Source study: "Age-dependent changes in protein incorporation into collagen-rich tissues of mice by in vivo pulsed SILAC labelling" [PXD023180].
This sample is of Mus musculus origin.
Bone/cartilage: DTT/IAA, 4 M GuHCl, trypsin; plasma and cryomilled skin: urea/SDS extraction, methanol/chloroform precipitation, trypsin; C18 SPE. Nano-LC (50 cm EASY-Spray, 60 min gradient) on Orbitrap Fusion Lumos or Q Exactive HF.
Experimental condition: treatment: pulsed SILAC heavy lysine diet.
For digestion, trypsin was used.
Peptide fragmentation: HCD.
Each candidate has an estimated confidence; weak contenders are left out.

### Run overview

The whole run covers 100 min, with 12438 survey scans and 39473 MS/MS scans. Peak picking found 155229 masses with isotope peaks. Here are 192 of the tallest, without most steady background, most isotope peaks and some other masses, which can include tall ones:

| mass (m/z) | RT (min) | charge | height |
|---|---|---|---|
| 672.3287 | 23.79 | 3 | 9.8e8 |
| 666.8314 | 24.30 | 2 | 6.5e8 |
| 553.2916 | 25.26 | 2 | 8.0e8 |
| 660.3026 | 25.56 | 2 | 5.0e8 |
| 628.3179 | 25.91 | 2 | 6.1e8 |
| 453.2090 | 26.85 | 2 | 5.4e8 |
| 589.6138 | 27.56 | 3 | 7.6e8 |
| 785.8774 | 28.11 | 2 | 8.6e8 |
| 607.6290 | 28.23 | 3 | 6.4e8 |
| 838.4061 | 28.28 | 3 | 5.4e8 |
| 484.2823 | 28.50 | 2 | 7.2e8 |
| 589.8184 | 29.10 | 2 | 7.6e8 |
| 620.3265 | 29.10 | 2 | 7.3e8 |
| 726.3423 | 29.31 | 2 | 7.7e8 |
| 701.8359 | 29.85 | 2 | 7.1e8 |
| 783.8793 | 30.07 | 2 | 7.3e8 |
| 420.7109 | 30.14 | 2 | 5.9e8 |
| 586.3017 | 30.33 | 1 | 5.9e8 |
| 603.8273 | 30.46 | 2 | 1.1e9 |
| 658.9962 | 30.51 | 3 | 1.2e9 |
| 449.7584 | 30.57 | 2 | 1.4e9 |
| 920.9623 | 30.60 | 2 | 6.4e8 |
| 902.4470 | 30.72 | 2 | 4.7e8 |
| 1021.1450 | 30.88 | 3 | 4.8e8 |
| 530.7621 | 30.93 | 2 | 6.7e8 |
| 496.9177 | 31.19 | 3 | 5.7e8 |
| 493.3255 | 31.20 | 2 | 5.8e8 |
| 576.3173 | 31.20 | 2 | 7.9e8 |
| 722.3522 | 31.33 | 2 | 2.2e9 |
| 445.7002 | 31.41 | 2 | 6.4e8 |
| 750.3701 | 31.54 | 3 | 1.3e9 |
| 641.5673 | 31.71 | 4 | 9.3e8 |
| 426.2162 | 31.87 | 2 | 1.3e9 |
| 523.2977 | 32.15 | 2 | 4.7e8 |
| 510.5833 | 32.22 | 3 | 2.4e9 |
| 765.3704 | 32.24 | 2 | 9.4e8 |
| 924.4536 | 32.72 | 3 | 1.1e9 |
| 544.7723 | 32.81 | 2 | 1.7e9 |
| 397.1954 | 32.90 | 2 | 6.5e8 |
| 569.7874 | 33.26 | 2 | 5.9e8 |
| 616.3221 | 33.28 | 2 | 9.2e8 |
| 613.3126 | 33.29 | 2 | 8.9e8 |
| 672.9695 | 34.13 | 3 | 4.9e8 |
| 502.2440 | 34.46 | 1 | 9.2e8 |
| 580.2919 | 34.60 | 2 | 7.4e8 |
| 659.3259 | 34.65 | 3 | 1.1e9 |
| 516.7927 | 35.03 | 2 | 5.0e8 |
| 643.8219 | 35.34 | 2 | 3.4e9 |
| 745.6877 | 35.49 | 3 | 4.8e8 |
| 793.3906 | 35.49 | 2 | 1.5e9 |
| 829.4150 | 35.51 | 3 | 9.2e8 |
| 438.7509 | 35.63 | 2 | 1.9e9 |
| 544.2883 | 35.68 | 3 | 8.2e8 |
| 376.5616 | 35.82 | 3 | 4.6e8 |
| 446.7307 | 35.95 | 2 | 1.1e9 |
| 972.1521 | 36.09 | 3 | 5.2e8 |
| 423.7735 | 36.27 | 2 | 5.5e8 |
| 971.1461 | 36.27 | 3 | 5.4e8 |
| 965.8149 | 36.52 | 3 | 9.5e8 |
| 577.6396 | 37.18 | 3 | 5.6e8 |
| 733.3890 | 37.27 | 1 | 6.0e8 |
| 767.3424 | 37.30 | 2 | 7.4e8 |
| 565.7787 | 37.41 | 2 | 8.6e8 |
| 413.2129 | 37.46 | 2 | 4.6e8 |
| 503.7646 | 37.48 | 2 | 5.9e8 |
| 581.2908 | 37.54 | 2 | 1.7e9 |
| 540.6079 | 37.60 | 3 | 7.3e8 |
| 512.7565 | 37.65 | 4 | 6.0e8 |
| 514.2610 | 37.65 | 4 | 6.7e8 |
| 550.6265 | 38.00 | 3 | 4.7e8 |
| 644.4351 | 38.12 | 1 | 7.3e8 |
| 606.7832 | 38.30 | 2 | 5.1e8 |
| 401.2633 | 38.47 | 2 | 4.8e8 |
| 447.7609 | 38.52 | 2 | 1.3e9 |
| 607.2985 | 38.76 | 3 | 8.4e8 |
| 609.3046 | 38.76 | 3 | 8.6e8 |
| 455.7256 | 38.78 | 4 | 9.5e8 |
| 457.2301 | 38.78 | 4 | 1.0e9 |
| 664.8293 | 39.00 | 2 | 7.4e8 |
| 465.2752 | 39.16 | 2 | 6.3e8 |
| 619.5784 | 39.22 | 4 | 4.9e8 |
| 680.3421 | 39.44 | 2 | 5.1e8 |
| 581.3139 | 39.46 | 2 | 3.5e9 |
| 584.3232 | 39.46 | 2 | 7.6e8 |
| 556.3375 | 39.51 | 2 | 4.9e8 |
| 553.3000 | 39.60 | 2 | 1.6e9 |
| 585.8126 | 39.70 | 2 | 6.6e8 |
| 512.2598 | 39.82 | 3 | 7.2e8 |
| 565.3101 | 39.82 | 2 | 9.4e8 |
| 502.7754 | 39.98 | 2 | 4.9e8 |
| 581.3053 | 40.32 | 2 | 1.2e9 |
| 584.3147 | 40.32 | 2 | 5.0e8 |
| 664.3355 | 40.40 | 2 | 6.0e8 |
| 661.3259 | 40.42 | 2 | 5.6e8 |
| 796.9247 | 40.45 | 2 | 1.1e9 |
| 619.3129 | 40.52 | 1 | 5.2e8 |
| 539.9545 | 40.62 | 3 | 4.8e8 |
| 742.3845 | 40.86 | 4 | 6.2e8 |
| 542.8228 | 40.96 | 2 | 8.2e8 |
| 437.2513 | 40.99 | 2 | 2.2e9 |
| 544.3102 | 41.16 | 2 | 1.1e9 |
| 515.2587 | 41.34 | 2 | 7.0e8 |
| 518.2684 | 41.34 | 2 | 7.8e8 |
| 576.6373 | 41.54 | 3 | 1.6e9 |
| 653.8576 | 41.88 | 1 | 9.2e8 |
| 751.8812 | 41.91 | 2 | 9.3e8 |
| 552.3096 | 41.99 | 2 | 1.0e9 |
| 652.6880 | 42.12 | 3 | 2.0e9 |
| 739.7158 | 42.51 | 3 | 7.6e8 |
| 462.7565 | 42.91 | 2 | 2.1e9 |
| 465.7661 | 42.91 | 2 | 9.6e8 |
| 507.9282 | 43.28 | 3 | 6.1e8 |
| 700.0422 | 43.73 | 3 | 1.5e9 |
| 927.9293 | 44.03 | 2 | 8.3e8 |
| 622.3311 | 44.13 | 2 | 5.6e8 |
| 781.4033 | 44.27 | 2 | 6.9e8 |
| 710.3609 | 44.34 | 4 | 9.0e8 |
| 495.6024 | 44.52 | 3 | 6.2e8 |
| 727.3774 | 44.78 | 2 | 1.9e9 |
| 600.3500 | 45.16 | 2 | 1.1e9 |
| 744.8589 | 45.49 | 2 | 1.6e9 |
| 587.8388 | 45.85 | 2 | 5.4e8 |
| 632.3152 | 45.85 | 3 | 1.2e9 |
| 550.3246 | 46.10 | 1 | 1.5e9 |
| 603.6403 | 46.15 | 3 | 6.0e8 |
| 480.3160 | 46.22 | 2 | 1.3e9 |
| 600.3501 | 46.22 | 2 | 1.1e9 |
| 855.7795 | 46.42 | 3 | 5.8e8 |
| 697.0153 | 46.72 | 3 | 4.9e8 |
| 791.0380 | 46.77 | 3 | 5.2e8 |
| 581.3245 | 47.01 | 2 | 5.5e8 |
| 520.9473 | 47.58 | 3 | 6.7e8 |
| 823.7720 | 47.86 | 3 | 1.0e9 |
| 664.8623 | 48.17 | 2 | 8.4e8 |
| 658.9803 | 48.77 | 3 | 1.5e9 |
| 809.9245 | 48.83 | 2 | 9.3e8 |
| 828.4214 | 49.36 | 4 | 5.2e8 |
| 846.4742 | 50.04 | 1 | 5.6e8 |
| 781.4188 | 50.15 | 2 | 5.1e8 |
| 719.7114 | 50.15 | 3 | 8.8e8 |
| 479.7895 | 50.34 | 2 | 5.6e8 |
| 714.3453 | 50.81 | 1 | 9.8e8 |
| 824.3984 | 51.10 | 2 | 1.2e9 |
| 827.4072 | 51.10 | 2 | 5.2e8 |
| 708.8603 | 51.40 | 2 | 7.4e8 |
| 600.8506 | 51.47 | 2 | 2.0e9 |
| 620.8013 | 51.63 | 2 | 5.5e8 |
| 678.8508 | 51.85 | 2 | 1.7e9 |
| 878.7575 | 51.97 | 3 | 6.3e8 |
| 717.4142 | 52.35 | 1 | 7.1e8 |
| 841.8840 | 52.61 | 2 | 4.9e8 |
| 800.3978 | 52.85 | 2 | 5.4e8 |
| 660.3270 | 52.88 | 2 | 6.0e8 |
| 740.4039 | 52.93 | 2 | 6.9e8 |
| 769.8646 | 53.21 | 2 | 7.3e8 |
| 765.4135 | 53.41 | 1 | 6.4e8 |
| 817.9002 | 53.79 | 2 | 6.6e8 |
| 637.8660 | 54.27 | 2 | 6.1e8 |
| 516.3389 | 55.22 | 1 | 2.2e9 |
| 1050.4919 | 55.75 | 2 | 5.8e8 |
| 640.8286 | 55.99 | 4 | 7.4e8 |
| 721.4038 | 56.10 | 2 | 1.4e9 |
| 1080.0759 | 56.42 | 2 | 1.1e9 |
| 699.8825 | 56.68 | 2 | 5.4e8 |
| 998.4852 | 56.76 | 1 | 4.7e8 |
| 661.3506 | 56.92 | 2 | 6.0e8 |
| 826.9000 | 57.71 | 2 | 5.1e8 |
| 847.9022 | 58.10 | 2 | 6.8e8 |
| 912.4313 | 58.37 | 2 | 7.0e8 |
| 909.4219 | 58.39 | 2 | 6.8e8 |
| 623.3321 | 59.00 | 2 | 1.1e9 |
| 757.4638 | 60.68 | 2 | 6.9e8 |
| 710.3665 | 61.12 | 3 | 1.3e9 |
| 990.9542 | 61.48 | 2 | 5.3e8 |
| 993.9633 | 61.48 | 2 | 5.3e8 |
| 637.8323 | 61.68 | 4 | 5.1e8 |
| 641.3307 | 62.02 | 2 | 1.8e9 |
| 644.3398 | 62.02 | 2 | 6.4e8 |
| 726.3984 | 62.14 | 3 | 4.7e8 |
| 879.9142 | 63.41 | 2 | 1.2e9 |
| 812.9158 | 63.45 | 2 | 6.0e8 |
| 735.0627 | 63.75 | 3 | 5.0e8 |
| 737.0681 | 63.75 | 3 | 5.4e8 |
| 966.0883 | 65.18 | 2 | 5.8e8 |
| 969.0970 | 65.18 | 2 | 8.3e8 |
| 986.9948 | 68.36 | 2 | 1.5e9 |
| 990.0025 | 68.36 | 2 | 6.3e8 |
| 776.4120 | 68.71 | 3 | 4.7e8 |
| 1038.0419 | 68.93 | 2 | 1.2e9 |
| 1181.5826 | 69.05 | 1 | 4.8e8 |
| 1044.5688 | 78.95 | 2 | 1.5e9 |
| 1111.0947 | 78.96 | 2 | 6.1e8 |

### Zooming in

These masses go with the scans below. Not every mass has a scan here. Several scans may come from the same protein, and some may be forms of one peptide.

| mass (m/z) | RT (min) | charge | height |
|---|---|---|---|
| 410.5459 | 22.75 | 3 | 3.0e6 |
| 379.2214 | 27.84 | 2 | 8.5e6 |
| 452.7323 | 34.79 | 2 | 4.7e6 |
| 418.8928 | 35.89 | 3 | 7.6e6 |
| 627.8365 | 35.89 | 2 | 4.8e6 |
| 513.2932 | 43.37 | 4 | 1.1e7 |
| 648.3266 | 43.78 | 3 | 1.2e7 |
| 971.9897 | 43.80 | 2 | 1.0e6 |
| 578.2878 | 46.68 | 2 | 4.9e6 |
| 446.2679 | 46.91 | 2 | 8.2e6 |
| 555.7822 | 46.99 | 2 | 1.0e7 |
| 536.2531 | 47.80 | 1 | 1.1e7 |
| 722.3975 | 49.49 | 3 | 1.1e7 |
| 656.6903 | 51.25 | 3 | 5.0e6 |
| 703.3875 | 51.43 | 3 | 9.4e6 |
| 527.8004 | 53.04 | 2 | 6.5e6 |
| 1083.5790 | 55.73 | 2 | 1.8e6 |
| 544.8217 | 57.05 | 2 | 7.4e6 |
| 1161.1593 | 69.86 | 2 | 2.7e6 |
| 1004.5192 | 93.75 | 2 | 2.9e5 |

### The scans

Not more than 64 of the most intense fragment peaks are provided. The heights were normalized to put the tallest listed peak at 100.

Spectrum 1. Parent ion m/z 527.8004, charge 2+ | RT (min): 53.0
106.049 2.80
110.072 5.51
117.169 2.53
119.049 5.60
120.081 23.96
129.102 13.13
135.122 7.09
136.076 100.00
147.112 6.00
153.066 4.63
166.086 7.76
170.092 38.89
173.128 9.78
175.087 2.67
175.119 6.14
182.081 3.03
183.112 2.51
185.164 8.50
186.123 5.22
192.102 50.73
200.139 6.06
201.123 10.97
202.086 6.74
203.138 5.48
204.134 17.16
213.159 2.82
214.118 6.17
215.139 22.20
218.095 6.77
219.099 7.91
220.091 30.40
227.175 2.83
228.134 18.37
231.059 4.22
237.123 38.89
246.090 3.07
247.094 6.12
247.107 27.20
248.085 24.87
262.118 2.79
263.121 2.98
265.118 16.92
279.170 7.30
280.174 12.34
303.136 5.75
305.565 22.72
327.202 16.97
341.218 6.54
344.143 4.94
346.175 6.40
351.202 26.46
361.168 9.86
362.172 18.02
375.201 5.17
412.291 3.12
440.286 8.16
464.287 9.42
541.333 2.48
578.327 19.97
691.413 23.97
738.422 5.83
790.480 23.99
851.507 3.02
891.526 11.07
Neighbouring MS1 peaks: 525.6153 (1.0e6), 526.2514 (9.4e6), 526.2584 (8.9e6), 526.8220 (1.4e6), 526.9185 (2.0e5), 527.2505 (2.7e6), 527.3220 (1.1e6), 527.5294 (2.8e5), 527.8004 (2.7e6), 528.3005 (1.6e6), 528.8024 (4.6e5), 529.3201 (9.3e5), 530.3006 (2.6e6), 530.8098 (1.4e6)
What each peak is: 136.076 = Y immonium; 237.123 = a2; 247.107 = b2-H2O; 351.202 = y3; 790.480 = y7; 691.413 = y6; 120.081 = F immonium; 578.327 = y5; 228.134 = internal IN; 204.134 = y2; 327.202 = internal VIN; 265.118 = b2; 129.102 = y1-H2O; 891.526 = y8; 201.123 = internal TV; 173.128 = internal TV-CO; 464.287 = y4; 185.164 = internal VI-CO; 440.286 = internal VINL; 341.218 = internal INL; 346.175 = b3-H2O; 200.139 = internal IN-CO; 147.112 = y1; 186.123 = y2-H2O; 375.201 = internal NLF; 213.159 = internal VI; 183.112 = internal TV-H2O
Sequences that fit:
#1 YTVINLFGK, probability 99%

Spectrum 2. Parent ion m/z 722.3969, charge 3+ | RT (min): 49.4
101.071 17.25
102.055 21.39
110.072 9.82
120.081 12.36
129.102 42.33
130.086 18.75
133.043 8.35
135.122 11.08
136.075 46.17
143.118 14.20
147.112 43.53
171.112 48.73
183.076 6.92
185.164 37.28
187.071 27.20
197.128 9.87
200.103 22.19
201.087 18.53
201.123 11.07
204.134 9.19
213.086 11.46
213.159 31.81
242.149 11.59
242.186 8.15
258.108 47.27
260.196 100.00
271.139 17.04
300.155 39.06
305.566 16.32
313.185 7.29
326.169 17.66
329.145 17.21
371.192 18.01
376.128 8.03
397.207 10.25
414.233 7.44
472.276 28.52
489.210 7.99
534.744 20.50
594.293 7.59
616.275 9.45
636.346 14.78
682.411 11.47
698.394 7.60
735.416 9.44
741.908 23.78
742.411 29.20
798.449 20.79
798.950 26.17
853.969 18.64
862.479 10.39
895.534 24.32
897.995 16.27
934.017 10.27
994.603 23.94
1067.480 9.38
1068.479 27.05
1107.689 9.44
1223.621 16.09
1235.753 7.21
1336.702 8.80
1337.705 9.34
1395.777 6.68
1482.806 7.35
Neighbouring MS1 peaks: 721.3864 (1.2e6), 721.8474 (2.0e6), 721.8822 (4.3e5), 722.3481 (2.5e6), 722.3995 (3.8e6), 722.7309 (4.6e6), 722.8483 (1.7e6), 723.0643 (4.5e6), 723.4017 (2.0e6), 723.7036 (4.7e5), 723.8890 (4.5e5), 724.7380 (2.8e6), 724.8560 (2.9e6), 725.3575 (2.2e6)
What each peak is: 260.196 = y2; 171.112 = b2; 258.108 = internal GEA; 147.112 = y1; 129.102 = y1-H2O; 300.155 = b3; 185.164 = internal IV-CO; 213.159 = internal IV; 742.411 = y13^2 isotope; 472.276 = y4; 187.071 = internal GE; 798.950 = y14^2 isotope; 895.534 = y8; 994.603 = y9; 741.908 = y13^2; 200.103 = internal AQ; 102.055 = E immonium; 798.449 = y14^2; 130.086 = y1-NH3; 853.969 = y15-NH3^2; 201.087 = internal EA; 371.192 = b4; 326.169 = internal LPD; 101.071 = Q immonium; 329.145 = internal GEAA; 271.139 = internal AAQ; 897.995 = y16^2; 143.118 = a2; 242.149 = internal QL; 682.411 = y6; 213.086 = internal PD; 201.123 = internal LS; 862.479 = y15^2; 1107.689 = y10; 133.043 = C(cam) immonium; 242.186 = y2-H2O; 376.128 = internal SC[Carbamidomethyl]Q; 489.210 = internal QLSC[Carbamidomethyl]; 698.394 = y12^2; 1482.806 = y13; 313.185 = internal AQL; 1235.753 = y11; 183.076 = internal EA-H2O; 1395.777 = y12
Sequences that fit:
#1 LGEAAQLSC[Carbamidomethyl]QIVGRPLPDIK, probability 99%

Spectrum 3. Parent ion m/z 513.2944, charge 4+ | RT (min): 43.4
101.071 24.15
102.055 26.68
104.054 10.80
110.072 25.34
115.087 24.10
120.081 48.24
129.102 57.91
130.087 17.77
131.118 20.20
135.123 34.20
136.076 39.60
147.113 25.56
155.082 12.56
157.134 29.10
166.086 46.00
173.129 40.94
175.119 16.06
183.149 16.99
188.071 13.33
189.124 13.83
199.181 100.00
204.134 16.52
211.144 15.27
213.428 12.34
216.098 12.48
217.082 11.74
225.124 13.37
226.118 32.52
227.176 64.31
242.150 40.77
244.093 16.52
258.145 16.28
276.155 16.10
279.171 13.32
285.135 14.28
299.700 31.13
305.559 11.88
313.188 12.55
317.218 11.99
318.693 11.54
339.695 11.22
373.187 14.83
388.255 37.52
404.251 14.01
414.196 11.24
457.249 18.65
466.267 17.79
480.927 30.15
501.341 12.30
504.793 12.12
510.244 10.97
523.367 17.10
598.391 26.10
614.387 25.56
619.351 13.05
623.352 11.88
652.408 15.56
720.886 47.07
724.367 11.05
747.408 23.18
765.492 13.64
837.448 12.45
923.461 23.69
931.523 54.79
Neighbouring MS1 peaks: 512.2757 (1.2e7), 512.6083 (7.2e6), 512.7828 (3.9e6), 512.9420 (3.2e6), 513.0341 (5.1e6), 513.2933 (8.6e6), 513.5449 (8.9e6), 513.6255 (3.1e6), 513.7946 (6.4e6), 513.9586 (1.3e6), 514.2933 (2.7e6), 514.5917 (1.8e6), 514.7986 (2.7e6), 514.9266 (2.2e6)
What each peak is: 199.181 = a2; 227.176 = b2; 129.102 = y1-H2O; 931.523 = y8; 120.081 = F immonium; 720.886 = y12^2; 136.076 = Y immonium; 480.927 = y12^3; 102.055 = E immonium; 147.113 = y1; 614.387 = y5; 110.072 = H immonium; 101.071 = Q immonium; 466.267 = y8^2; 130.087 = y1-NH3; 258.145 = y2-H2O; 276.155 = y2; 373.187 = internal PQF; 404.251 = y3; 313.188 = internal LQA; 510.244 = internal PQFH
Sequences that fit:
#1 LLLQAAPQFHPGYPLKEK, probability 90%

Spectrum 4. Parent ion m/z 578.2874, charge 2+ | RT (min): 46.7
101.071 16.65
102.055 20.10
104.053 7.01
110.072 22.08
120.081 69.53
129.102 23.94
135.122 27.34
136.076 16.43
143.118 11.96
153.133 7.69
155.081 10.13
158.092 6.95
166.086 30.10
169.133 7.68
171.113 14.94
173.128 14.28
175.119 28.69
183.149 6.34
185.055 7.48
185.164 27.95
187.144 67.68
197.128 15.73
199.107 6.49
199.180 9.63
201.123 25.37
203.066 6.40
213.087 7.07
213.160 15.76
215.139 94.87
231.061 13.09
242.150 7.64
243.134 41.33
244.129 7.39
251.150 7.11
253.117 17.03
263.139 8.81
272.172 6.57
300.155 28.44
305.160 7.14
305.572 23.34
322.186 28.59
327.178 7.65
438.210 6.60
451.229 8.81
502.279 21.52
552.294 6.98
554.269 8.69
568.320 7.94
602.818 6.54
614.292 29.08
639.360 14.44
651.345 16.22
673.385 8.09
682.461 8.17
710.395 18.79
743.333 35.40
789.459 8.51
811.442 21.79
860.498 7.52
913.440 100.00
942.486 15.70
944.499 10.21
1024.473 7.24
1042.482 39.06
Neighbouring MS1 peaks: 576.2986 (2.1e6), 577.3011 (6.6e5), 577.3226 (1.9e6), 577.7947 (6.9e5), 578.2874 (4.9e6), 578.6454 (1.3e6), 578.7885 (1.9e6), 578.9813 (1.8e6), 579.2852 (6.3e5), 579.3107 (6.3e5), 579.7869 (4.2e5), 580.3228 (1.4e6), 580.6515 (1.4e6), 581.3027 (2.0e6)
What each peak is: 913.440 = y7; 215.139 = a2; 120.081 = F immonium; 243.134 = b2; 1042.482 = y8; 743.333 = y5; 614.292 = y4; 175.119 = y1; 322.186 = y2; 300.155 = b3; 102.055 = E immonium; 136.076 = Y immonium; 171.113 = internal GL; 143.118 = internal GL-CO; 451.229 = y3; 1024.473 = y8-H2O; 305.160 = y2-NH3; 158.092 = y1-NH3
Sequences that fit:
#1 IEGLEYEFR, probability 99%

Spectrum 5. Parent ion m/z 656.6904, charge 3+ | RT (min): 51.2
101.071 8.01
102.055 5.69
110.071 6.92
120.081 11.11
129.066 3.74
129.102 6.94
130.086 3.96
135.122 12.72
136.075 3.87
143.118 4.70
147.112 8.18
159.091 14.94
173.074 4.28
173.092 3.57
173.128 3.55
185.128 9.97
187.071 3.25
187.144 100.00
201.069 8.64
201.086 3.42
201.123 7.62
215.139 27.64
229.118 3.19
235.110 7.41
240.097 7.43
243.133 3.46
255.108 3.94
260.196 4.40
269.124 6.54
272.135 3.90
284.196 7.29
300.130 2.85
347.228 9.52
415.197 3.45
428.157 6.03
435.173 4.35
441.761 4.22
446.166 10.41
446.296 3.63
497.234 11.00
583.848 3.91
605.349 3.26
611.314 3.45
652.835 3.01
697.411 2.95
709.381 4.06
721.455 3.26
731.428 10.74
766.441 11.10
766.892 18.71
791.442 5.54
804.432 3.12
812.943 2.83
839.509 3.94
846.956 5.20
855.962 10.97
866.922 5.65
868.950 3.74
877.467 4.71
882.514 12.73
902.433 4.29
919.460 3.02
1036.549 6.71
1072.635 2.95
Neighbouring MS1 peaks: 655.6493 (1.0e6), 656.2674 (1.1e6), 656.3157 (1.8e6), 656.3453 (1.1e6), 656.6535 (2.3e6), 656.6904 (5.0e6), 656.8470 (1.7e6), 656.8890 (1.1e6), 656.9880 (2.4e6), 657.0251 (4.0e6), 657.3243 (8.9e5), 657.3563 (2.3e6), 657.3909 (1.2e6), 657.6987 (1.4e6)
What each peak is: 187.144 = a2; 215.139 = b2; 731.428 = y7; 347.228 = y3; 147.112 = y1; 129.102 = y1-H2O; 110.071 = H immonium; 102.055 = E immonium; 877.467 = y17^2; 260.196 = y2; 130.086 = y1-NH3; 868.950 = y17-NH3^2; 446.296 = y4; 605.349 = y11^2; 804.432 = y16-NH3^2; 1072.635 = y10; 812.943 = y16^2
Sequences that fit:
#1 TLEGMGAVHALR[Deamidated]GEVVSIK, probability 80%

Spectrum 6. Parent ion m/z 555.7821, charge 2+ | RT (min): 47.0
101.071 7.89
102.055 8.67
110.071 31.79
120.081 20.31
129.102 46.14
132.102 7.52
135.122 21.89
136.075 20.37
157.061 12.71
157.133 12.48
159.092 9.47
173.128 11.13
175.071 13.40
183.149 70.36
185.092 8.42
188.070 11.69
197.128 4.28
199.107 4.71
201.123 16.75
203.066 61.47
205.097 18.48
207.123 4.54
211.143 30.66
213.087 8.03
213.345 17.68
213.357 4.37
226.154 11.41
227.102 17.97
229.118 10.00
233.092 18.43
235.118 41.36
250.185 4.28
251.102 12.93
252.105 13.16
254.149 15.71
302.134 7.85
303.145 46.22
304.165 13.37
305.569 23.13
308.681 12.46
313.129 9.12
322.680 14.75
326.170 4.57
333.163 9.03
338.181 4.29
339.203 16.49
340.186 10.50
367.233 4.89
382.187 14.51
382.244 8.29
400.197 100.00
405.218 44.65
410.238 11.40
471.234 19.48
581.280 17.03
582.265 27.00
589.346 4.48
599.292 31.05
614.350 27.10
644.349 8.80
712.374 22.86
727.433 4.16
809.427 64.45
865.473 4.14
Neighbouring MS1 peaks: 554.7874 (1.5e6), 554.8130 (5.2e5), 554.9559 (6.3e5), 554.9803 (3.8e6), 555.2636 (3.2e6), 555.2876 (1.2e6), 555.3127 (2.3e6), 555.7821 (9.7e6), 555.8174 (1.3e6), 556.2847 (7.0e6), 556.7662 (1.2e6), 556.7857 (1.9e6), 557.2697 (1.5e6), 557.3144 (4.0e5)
What each peak is: 400.197 = y3; 183.149 = internal PI-CO; 809.427 = y7; 203.066 = b2; 303.145 = y2; 405.218 = y7^2; 235.118 = internal PH; 110.071 = H immonium; 599.292 = y5; 211.143 = internal PI; 582.265 = y5-NH3; 712.374 = y6; 120.081 = F immonium; 471.234 = y4; 339.203 = internal PIQ; 382.187 = y3-H2O; 175.071 = a2; 410.238 = internal PIQA; 644.349 = internal PIQAPH; 101.071 = Q immonium; 302.134 = b3; 207.123 = internal PH-CO; 197.128 = internal VP
Sequences that fit:
#1 SDVPIQAPHF, probability 99%

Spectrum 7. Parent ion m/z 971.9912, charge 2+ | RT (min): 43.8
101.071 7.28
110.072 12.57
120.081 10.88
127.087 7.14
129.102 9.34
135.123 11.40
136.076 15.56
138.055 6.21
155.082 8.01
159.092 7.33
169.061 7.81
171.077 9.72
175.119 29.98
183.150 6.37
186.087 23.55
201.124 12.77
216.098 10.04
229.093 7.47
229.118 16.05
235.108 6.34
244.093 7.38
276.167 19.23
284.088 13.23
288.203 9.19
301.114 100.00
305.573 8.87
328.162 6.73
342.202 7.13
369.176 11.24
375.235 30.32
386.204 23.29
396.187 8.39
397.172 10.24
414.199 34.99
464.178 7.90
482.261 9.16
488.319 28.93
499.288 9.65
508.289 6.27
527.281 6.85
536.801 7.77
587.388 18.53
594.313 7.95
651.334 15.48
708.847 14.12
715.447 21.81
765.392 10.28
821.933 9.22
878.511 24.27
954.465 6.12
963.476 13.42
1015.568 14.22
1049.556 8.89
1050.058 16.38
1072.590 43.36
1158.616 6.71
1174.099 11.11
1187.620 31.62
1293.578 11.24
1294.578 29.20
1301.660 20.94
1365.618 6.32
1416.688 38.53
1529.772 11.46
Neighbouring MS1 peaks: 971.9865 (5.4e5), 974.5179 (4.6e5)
What each peak is: 301.114 = b3; 1072.590 = y9; 1416.688 = y12; 414.199 = b4; 1187.620 = y10; 375.235 = y3; 175.119 = y1; 488.319 = y4; 878.511 = y7; 186.087 = b2; 386.204 = a4; 715.447 = y6; 1301.660 = y11; 276.167 = y2; 587.388 = y5; 229.118 = internal DL; 136.076 = Y immonium; 651.334 = y11^2; 1015.568 = y8; 708.847 = y12^2; 963.476 = p-NH3^2; 284.088 = b3-NH3; 201.124 = internal VT; 110.072 = H immonium; 1529.772 = y13; 765.392 = y13^2; 397.172 = b4-NH3; 216.098 = internal QD-CO; 499.288 = y8-H2O^2; 821.933 = y14^2; 396.187 = b4-H2O; 594.313 = y10^2; 169.061 = b2-NH3; 536.801 = y9^2; 244.093 = internal QD; 101.071 = Q immonium; 342.202 = internal DLI; 527.281 = b5; 508.289 = y8^2
Sequences that fit:
#1 GQDLIDNN[Deamidated]GHYQVIVTR, probability 90%

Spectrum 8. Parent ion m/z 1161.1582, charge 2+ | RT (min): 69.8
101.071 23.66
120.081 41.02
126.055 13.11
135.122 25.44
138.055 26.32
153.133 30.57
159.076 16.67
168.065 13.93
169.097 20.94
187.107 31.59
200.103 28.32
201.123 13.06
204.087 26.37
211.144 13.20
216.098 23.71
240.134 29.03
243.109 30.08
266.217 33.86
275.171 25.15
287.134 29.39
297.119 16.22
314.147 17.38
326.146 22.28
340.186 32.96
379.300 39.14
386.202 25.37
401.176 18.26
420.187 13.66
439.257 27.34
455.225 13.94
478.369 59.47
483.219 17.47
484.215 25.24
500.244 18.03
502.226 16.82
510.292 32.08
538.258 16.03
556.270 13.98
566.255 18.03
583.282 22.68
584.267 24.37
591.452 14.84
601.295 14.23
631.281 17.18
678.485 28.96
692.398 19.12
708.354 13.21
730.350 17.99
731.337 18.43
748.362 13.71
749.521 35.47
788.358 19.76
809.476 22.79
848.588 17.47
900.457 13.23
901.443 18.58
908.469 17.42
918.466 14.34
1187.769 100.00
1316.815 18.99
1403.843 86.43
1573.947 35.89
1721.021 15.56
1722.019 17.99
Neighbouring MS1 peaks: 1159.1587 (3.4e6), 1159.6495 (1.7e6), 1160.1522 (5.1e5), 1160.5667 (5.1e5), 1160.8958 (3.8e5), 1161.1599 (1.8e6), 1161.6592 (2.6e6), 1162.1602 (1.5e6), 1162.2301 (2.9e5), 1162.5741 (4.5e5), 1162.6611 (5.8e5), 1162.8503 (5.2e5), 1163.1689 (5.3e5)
What each peak is: 1187.769 = y11; 1403.843 = y13; 478.369 = y4; 120.081 = F immonium; 379.300 = y3; 1573.947 = y15; 749.521 = y7; 266.217 = y2; 340.186 = internal EPL; 510.292 = internal PLEVA; 187.107 = b2; 153.133 = y1; 243.109 = internal QN; 287.134 = internal SAQ; 240.134 = b3-H2O; 678.485 = y6; 200.103 = internal AQ; 439.257 = internal PLEV; 135.122 = y1-H2O; 386.202 = b4; 584.267 = b6-NH3; 216.098 = internal NT; 101.071 = Q immonium; 583.282 = b6-H2O; 169.097 = b2-H2O; 788.358 = b8-NH3; 1316.815 = y12; 901.443 = b9-NH3; 731.337 = b7-NH3; 401.176 = internal SAQN; 500.244 = b5; 730.350 = b7-H2O; 1722.019 = y16 isotope; 483.219 = b5-NH3; 848.588 = y8; 314.147 = internal AQN; 159.076 = internal SA; 1721.021 = y16; 591.452 = y5; 918.466 = b9; 601.295 = b6; 748.362 = b7; 420.187 = internal NTFG; 900.457 = b9-H2O; 211.144 = internal PL; 201.123 = internal IS
Sequences that fit:
#1 VSAQNTFGISEPLEVASIVIIK[Label:13C(6)], probability 99%

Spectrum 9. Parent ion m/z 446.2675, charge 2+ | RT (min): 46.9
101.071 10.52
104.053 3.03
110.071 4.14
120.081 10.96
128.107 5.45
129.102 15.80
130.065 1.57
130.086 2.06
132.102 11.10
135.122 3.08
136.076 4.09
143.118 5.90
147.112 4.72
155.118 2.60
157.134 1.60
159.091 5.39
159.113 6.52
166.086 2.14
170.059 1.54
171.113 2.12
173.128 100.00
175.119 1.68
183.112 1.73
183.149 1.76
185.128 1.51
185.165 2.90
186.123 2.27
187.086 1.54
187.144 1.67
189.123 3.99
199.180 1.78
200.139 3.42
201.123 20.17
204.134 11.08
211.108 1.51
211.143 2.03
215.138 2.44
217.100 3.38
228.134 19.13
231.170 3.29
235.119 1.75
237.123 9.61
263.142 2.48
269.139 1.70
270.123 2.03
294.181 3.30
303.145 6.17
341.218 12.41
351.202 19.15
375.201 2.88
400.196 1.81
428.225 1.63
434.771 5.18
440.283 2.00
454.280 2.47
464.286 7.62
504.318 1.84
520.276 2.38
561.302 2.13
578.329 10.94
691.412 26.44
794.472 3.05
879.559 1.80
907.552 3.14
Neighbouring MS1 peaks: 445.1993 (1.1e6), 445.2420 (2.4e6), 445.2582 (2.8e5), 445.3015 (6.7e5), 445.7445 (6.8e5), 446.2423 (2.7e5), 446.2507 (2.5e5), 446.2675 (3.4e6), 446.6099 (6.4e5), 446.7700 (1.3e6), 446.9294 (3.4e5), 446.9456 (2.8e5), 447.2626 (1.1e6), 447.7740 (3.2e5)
Relative to scan 1, the neutral mass is about 163.07 Da lighter. The peaks in common include that scan's y1, y2, y3, y4, y5 and y6.
What each peak is: 173.128 = a2; 691.412 = y6; 201.123 = b2; 351.202 = y3; 228.134 = internal IN; 129.102 = y1-H2O; 341.218 = internal INL; 204.134 = y2; 120.081 = F immonium; 578.329 = y5; 464.286 = y4; 147.112 = y1; 200.139 = internal IN-CO; 375.201 = internal NLF; 186.123 = y2-H2O; 561.302 = y5-NH3; 130.086 = y1-NH3; 440.283 = internal VINL; 183.112 = b2-H2O
Sequences that fit:
#1 TVINLFGK, probability 99%

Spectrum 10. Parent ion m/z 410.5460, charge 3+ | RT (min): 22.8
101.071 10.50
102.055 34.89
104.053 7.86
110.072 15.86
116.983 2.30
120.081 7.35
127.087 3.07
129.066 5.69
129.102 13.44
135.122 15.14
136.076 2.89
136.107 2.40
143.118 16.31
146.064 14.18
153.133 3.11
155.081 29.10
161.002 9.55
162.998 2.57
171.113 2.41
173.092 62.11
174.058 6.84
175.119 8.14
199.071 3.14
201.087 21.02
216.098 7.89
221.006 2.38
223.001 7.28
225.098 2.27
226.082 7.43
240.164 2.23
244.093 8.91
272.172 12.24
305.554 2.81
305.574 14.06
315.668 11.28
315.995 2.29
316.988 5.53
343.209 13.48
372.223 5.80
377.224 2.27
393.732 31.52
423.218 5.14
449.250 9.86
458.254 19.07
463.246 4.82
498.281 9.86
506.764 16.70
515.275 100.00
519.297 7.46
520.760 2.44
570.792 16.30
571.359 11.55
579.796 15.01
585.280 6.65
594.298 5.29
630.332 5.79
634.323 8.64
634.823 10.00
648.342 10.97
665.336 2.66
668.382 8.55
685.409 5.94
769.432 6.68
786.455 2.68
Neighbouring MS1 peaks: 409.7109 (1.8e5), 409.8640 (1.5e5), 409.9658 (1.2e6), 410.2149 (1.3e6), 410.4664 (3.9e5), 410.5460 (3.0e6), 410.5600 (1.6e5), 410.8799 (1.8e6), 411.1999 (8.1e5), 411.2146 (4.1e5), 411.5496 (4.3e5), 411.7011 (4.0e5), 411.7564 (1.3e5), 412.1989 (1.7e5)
What each peak is: 515.275 = y9^2; 173.092 = a2; 102.055 = E immonium; 393.732 = y7^2; 201.087 = b2; 458.254 = y8^2; 506.764 = y9-NH3^2; 143.118 = internal GL-CO; 570.792 = y10-H2O^2; 579.796 = y10^2; 343.209 = y6^2; 272.172 = y2; 449.250 = y8-H2O^2; 498.281 = y4-NH3; 244.093 = internal EN; 668.382 = y6-NH3; 175.119 = y1; 216.098 = internal EN-CO; 226.082 = internal EN-H2O; 769.432 = y7-NH3; 685.409 = y6; 786.455 = y7; 171.113 = internal GL
Sequences that fit:
#1 AENETGLSRPR, probability 99%

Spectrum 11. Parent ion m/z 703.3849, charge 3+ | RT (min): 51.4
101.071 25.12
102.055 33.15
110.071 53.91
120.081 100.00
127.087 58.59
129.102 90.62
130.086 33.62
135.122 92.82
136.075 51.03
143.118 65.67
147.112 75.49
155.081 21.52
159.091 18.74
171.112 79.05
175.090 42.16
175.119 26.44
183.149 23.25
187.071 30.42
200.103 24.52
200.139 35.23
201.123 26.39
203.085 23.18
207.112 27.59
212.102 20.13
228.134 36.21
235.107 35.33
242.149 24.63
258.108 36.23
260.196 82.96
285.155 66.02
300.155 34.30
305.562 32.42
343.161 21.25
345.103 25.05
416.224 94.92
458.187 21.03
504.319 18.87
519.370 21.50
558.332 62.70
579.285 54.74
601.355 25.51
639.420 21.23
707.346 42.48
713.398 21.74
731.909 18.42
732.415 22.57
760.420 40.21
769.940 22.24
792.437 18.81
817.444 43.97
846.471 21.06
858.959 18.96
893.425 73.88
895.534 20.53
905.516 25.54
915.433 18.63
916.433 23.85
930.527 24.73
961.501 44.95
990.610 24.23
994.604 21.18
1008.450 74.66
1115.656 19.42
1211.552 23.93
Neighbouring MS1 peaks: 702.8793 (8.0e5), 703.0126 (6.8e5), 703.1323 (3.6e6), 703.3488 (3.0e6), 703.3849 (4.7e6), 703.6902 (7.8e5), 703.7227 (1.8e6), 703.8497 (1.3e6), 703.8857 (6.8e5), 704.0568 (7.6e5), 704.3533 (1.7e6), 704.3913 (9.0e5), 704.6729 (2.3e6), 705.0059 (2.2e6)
Against scan 2, this peptide measures about 57.04 Da lighter. Recurring here: that scan's b2, b3, y1, y2, y8 and y9. Shifted by that mass, divided by the ion's charge: that scan's y13^2 to 713.398, y14^2 to 769.940.
What each peak is: 129.102 = y1-H2O; 260.196 = y2; 171.112 = b2; 147.112 = y1; 143.118 = a2; 300.155 = b3; 130.086 = y1-NH3; 102.055 = E immonium; 101.071 = Q immonium; 769.940 = y14^2; 713.398 = y13^2; 994.604 = y9; 895.534 = y8; 858.959 = b17-NH3^2
Sequences that fit:
#1 LGEAAQLSCQIVGRPLPDIK, probability 90%

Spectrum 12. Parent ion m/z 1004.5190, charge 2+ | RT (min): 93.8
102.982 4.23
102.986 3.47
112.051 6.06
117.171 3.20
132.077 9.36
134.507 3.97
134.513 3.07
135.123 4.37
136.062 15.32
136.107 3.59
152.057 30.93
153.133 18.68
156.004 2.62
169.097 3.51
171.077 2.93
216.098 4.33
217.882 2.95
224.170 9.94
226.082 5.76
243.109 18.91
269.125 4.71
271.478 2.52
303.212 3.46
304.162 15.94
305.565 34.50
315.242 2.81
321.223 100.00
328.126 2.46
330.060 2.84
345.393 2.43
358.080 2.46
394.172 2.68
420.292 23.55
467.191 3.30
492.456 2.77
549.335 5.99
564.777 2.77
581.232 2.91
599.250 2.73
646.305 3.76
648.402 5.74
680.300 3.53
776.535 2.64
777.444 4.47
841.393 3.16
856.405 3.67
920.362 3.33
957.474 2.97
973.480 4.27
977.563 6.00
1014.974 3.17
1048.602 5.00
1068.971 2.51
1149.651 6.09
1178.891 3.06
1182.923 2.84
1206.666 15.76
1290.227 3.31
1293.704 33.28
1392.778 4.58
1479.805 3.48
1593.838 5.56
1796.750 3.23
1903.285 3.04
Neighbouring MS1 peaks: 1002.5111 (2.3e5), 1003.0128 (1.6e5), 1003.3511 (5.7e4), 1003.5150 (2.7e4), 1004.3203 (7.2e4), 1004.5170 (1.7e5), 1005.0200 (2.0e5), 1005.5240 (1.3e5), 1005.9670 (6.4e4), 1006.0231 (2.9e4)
What each peak is: 321.223 = y3; 1293.704 = y13; 420.292 = y4; 243.109 = internal NQ; 153.133 = y1; 1206.666 = y12; 224.170 = y2; 1149.651 = y11; 977.563 = y9; 549.335 = y5; 648.402 = y6; 1593.838 = y17; 1048.602 = y10; 269.125 = b3-H2O; 1392.778 = y14; 777.444 = y7; 135.123 = y1-H2O; 216.098 = internal TN; 136.107 = y1-NH3; 169.097 = internal PA; 1479.805 = y15; 303.212 = y3-H2O; 599.250 = b7-NH3
Sequences that fit:
#1 ATNQGGSVSGTASLEVEVPAK[Label:13C(6)], probability 99%

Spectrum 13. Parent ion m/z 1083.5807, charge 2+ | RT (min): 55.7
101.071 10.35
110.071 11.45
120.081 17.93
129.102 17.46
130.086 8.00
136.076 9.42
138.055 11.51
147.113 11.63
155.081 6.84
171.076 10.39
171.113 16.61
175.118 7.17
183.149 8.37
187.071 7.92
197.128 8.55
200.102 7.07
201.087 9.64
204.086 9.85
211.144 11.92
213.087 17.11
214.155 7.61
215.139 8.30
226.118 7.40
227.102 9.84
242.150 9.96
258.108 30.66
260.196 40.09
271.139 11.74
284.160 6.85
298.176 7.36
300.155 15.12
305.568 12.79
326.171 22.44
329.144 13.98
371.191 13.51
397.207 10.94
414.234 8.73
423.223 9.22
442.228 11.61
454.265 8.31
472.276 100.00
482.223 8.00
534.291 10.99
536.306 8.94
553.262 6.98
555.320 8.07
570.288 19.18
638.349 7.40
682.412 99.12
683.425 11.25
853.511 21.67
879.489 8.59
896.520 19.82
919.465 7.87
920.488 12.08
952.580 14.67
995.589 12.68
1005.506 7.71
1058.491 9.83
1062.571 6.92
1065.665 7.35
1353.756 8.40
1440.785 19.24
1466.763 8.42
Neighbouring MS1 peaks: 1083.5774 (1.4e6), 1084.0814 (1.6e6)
Relative to scan 2, the neutral mass is about 0.98 Da heavier. Shared peaks include scan 2's b2, b3, b4, y1, y2, y4 and y6. Shifted by that mass: scan 2's y8 to 896.520, y9 to 995.589.
What each peak is: 472.276 = y4; 682.412 = y6; 260.196 = y2; 258.108 = internal GEA; 326.171 = internal LPD; 896.520 = y8; 570.288 = b6; 129.102 = y1-H2O; 213.087 = internal PD; 171.113 = b2; 300.155 = b3; 329.144 = internal GEAA; 371.191 = b4; 995.589 = y9; 211.144 = internal PL; 271.139 = internal AAQ; 147.113 = y1; 442.228 = b5; 101.071 = Q immonium; 242.150 = internal QL; 1058.491 = b10; 201.087 = internal EA; 423.223 = internal PLPD; 536.306 = internal PLPDI; 414.234 = a5; 879.489 = y8-NH3; 183.149 = internal PL-CO; 454.265 = y4-H2O; 130.086 = y1-NH3; 187.071 = internal GE; 214.155 = internal QL-CO; 200.102 = internal AQ; 553.262 = b6-NH3
Sequences that fit:
#1 LGEAAQLSC[Carbamidomethyl]QIVGR[Deamidated]PLPDIK, probability 90%

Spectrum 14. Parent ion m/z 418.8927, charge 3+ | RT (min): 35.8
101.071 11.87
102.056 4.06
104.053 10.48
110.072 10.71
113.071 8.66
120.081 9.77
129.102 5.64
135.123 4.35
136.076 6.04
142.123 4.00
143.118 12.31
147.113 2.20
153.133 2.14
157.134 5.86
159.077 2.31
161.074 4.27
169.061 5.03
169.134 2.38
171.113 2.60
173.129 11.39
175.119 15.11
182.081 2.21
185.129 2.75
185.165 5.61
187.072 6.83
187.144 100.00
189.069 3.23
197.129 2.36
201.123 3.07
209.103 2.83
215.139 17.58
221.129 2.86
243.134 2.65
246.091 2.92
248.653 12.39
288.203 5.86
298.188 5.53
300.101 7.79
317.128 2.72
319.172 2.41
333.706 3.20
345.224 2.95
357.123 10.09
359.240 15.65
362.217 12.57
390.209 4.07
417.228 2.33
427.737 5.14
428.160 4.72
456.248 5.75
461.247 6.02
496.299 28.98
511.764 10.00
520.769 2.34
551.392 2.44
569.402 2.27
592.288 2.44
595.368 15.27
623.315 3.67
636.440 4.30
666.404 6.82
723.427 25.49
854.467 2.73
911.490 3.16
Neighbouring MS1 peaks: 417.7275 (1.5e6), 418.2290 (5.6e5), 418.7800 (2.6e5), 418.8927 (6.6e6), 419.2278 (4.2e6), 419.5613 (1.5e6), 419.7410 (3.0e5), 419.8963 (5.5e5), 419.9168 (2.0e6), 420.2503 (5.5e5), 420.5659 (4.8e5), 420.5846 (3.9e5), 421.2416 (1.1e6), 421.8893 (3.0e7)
What each peak is: 187.144 = a2; 496.299 = y4; 723.427 = y7; 215.139 = b2; 359.240 = y3; 595.368 = y5; 175.119 = y1; 362.217 = y7^2; 248.653 = y4^2; 143.118 = internal AV-CO; 110.072 = H immonium; 104.053 = M immonium; 511.764 = y10-H2O^2; 187.072 = internal EG; 666.404 = y6; 288.203 = y2; 157.134 = internal AL-CO; 456.248 = y9^2; 298.188 = y5^2; 427.737 = y8^2; 169.061 = internal EG-H2O; 161.074 = internal GM-CO; 102.056 = E immonium; 189.069 = internal GM; 333.706 = y6^2; 911.490 = y9; 246.091 = internal GMG; 209.103 = internal HA; 185.129 = internal AL; 854.467 = y8; 317.128 = internal GMGA; 243.134 = internal LE; 171.113 = internal AV; 197.129 = b2-H2O; 520.769 = y10^2; 159.077 = internal EG-CO
Sequences that fit:
#1 TLEGMGAVHALR, probability 99%

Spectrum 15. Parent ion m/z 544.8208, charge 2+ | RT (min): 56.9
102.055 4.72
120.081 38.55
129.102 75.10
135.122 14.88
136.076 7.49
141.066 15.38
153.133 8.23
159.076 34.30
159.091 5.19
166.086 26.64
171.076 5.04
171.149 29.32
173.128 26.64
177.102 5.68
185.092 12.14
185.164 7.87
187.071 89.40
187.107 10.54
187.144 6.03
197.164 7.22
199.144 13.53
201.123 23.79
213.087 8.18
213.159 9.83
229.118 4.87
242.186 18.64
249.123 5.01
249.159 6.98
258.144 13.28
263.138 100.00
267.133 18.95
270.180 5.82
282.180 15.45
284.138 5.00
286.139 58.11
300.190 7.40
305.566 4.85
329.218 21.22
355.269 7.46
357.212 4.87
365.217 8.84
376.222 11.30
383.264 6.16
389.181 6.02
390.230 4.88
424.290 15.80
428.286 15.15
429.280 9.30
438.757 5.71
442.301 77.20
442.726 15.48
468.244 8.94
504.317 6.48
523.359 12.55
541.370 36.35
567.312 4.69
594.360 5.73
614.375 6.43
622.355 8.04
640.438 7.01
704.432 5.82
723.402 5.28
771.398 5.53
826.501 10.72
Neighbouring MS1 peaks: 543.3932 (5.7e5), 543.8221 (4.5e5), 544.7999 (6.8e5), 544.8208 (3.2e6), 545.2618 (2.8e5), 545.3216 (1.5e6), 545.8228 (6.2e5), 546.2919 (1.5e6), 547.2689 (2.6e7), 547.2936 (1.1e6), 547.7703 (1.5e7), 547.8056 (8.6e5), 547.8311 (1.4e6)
What each peak is: 263.138 = y2; 187.071 = b2; 442.301 = internal SIKI; 286.139 = b3; 120.081 = F immonium; 159.076 = a2; 166.086 = y1; 329.218 = internal SIK; 282.180 = internal VSI-H2O; 428.286 = internal VSIK; 258.144 = a3; 376.222 = y3; 826.501 = b8; 355.269 = internal IKI; 300.190 = internal VSI; 504.317 = y4; 704.432 = y6; 357.212 = b7^2; 102.055 = E immonium; 567.312 = b6-H2O
Sequences that fit:
#1 GEVVSIKIPF, probability 99%

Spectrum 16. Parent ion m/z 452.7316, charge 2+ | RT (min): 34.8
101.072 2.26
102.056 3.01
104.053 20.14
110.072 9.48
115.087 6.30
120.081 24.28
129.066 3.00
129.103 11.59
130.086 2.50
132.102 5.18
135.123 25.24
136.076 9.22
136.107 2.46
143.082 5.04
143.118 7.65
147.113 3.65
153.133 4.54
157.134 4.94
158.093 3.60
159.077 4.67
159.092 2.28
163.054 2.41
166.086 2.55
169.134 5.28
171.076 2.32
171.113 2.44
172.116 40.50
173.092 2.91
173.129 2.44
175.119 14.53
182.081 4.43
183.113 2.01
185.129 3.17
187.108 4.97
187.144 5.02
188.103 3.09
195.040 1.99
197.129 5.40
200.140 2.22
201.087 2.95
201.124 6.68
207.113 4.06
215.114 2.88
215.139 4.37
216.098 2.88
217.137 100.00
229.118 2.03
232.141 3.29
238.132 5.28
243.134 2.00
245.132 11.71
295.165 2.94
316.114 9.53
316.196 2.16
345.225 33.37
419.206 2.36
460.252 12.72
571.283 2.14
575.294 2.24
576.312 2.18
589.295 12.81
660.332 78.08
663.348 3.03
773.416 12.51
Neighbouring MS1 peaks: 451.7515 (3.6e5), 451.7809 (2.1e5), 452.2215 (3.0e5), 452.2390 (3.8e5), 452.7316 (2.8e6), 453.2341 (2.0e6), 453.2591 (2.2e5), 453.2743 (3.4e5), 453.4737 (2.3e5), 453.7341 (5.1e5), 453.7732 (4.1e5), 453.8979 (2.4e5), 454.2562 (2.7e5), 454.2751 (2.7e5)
What each peak is: 217.137 = a2; 660.332 = y6; 345.225 = y3; 104.053 = M immonium; 175.119 = y1; 589.295 = y5; 460.252 = y4; 773.416 = y7; 245.132 = b2; 316.114 = internal AED; 143.118 = internal LG-CO; 201.124 = internal DL-CO; 157.134 = internal IA-CO; 158.093 = y1-NH3; 232.141 = y2; 185.129 = internal IA; 102.056 = E immonium; 201.087 = internal AE; 173.092 = internal AE-CO; 215.114 = y2-NH3; 171.113 = internal LG; 571.283 = y5-H2O; 229.118 = internal DL
Sequences that fit:
#1 MIAEDLGR, probability 99%

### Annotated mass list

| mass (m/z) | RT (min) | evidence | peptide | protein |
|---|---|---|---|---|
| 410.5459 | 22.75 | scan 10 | AENETGLSRPR | Ttn |
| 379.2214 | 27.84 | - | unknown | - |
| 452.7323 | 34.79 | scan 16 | MIAEDLGR | Ttn |
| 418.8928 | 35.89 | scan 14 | TLEGMGAVHALR | Ttn |
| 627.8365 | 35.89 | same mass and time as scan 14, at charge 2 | TLEGMGAVHALR | Ttn |
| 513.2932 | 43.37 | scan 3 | LLLQAAPQFHPGYPLKEK | Ttn |
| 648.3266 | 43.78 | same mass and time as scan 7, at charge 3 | GQDLIDNN[Deamidated]GHYQVIVTR | Ttn |
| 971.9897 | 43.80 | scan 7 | GQDLIDNN[Deamidated]GHYQVIVTR | Ttn |
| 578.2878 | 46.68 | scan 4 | IEGLEYEFR | Ttn |
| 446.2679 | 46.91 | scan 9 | TVINLFGK | Ttn |
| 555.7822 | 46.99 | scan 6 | SDVPIQAPHF | Ttn |
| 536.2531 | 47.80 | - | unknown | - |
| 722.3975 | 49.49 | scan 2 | LGEAAQLSC[Carbamidomethyl]QIVGRPLPDIK | Ttn |
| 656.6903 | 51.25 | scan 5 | TLEGMGAVHALR[Deamidated]GEVVSIK (uncertain) | Ttn, if the peptide is right |
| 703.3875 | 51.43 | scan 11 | LGEAAQLSCQIVGRPLPDIK | Ttn |
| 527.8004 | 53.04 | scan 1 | YTVINLFGK | Ttn |
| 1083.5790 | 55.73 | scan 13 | LGEAAQLSC[Carbamidomethyl]QIVGR[Deamidated]PLPDIK | Ttn |
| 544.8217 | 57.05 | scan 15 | GEVVSIKIPF | Ttn |
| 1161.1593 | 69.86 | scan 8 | VSAQNTFGISEPLEVASIVIIK[Label:13C(6)] | Ttn |
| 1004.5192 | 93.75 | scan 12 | ATNQGGSVSGTASLEVEVPAK[Label:13C(6)] | Ttn |

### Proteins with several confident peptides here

- Scans 1, 2, 3, 4, 6, 7, 8, 9, 10, 11, 12, 13, 14, 15 and 16: 13 peptides of Titin (Ttn, A2ASS6). These scans cover residues 32296-32306, 32335-32354, 32409-32426, 32587-32608, 32679-32687, 32710-32719, 32793-32813, 32819-32840, 32853-32869, 32968-32976 and 33041-33048 of its 35213 residues. Scan 5 may belong here too.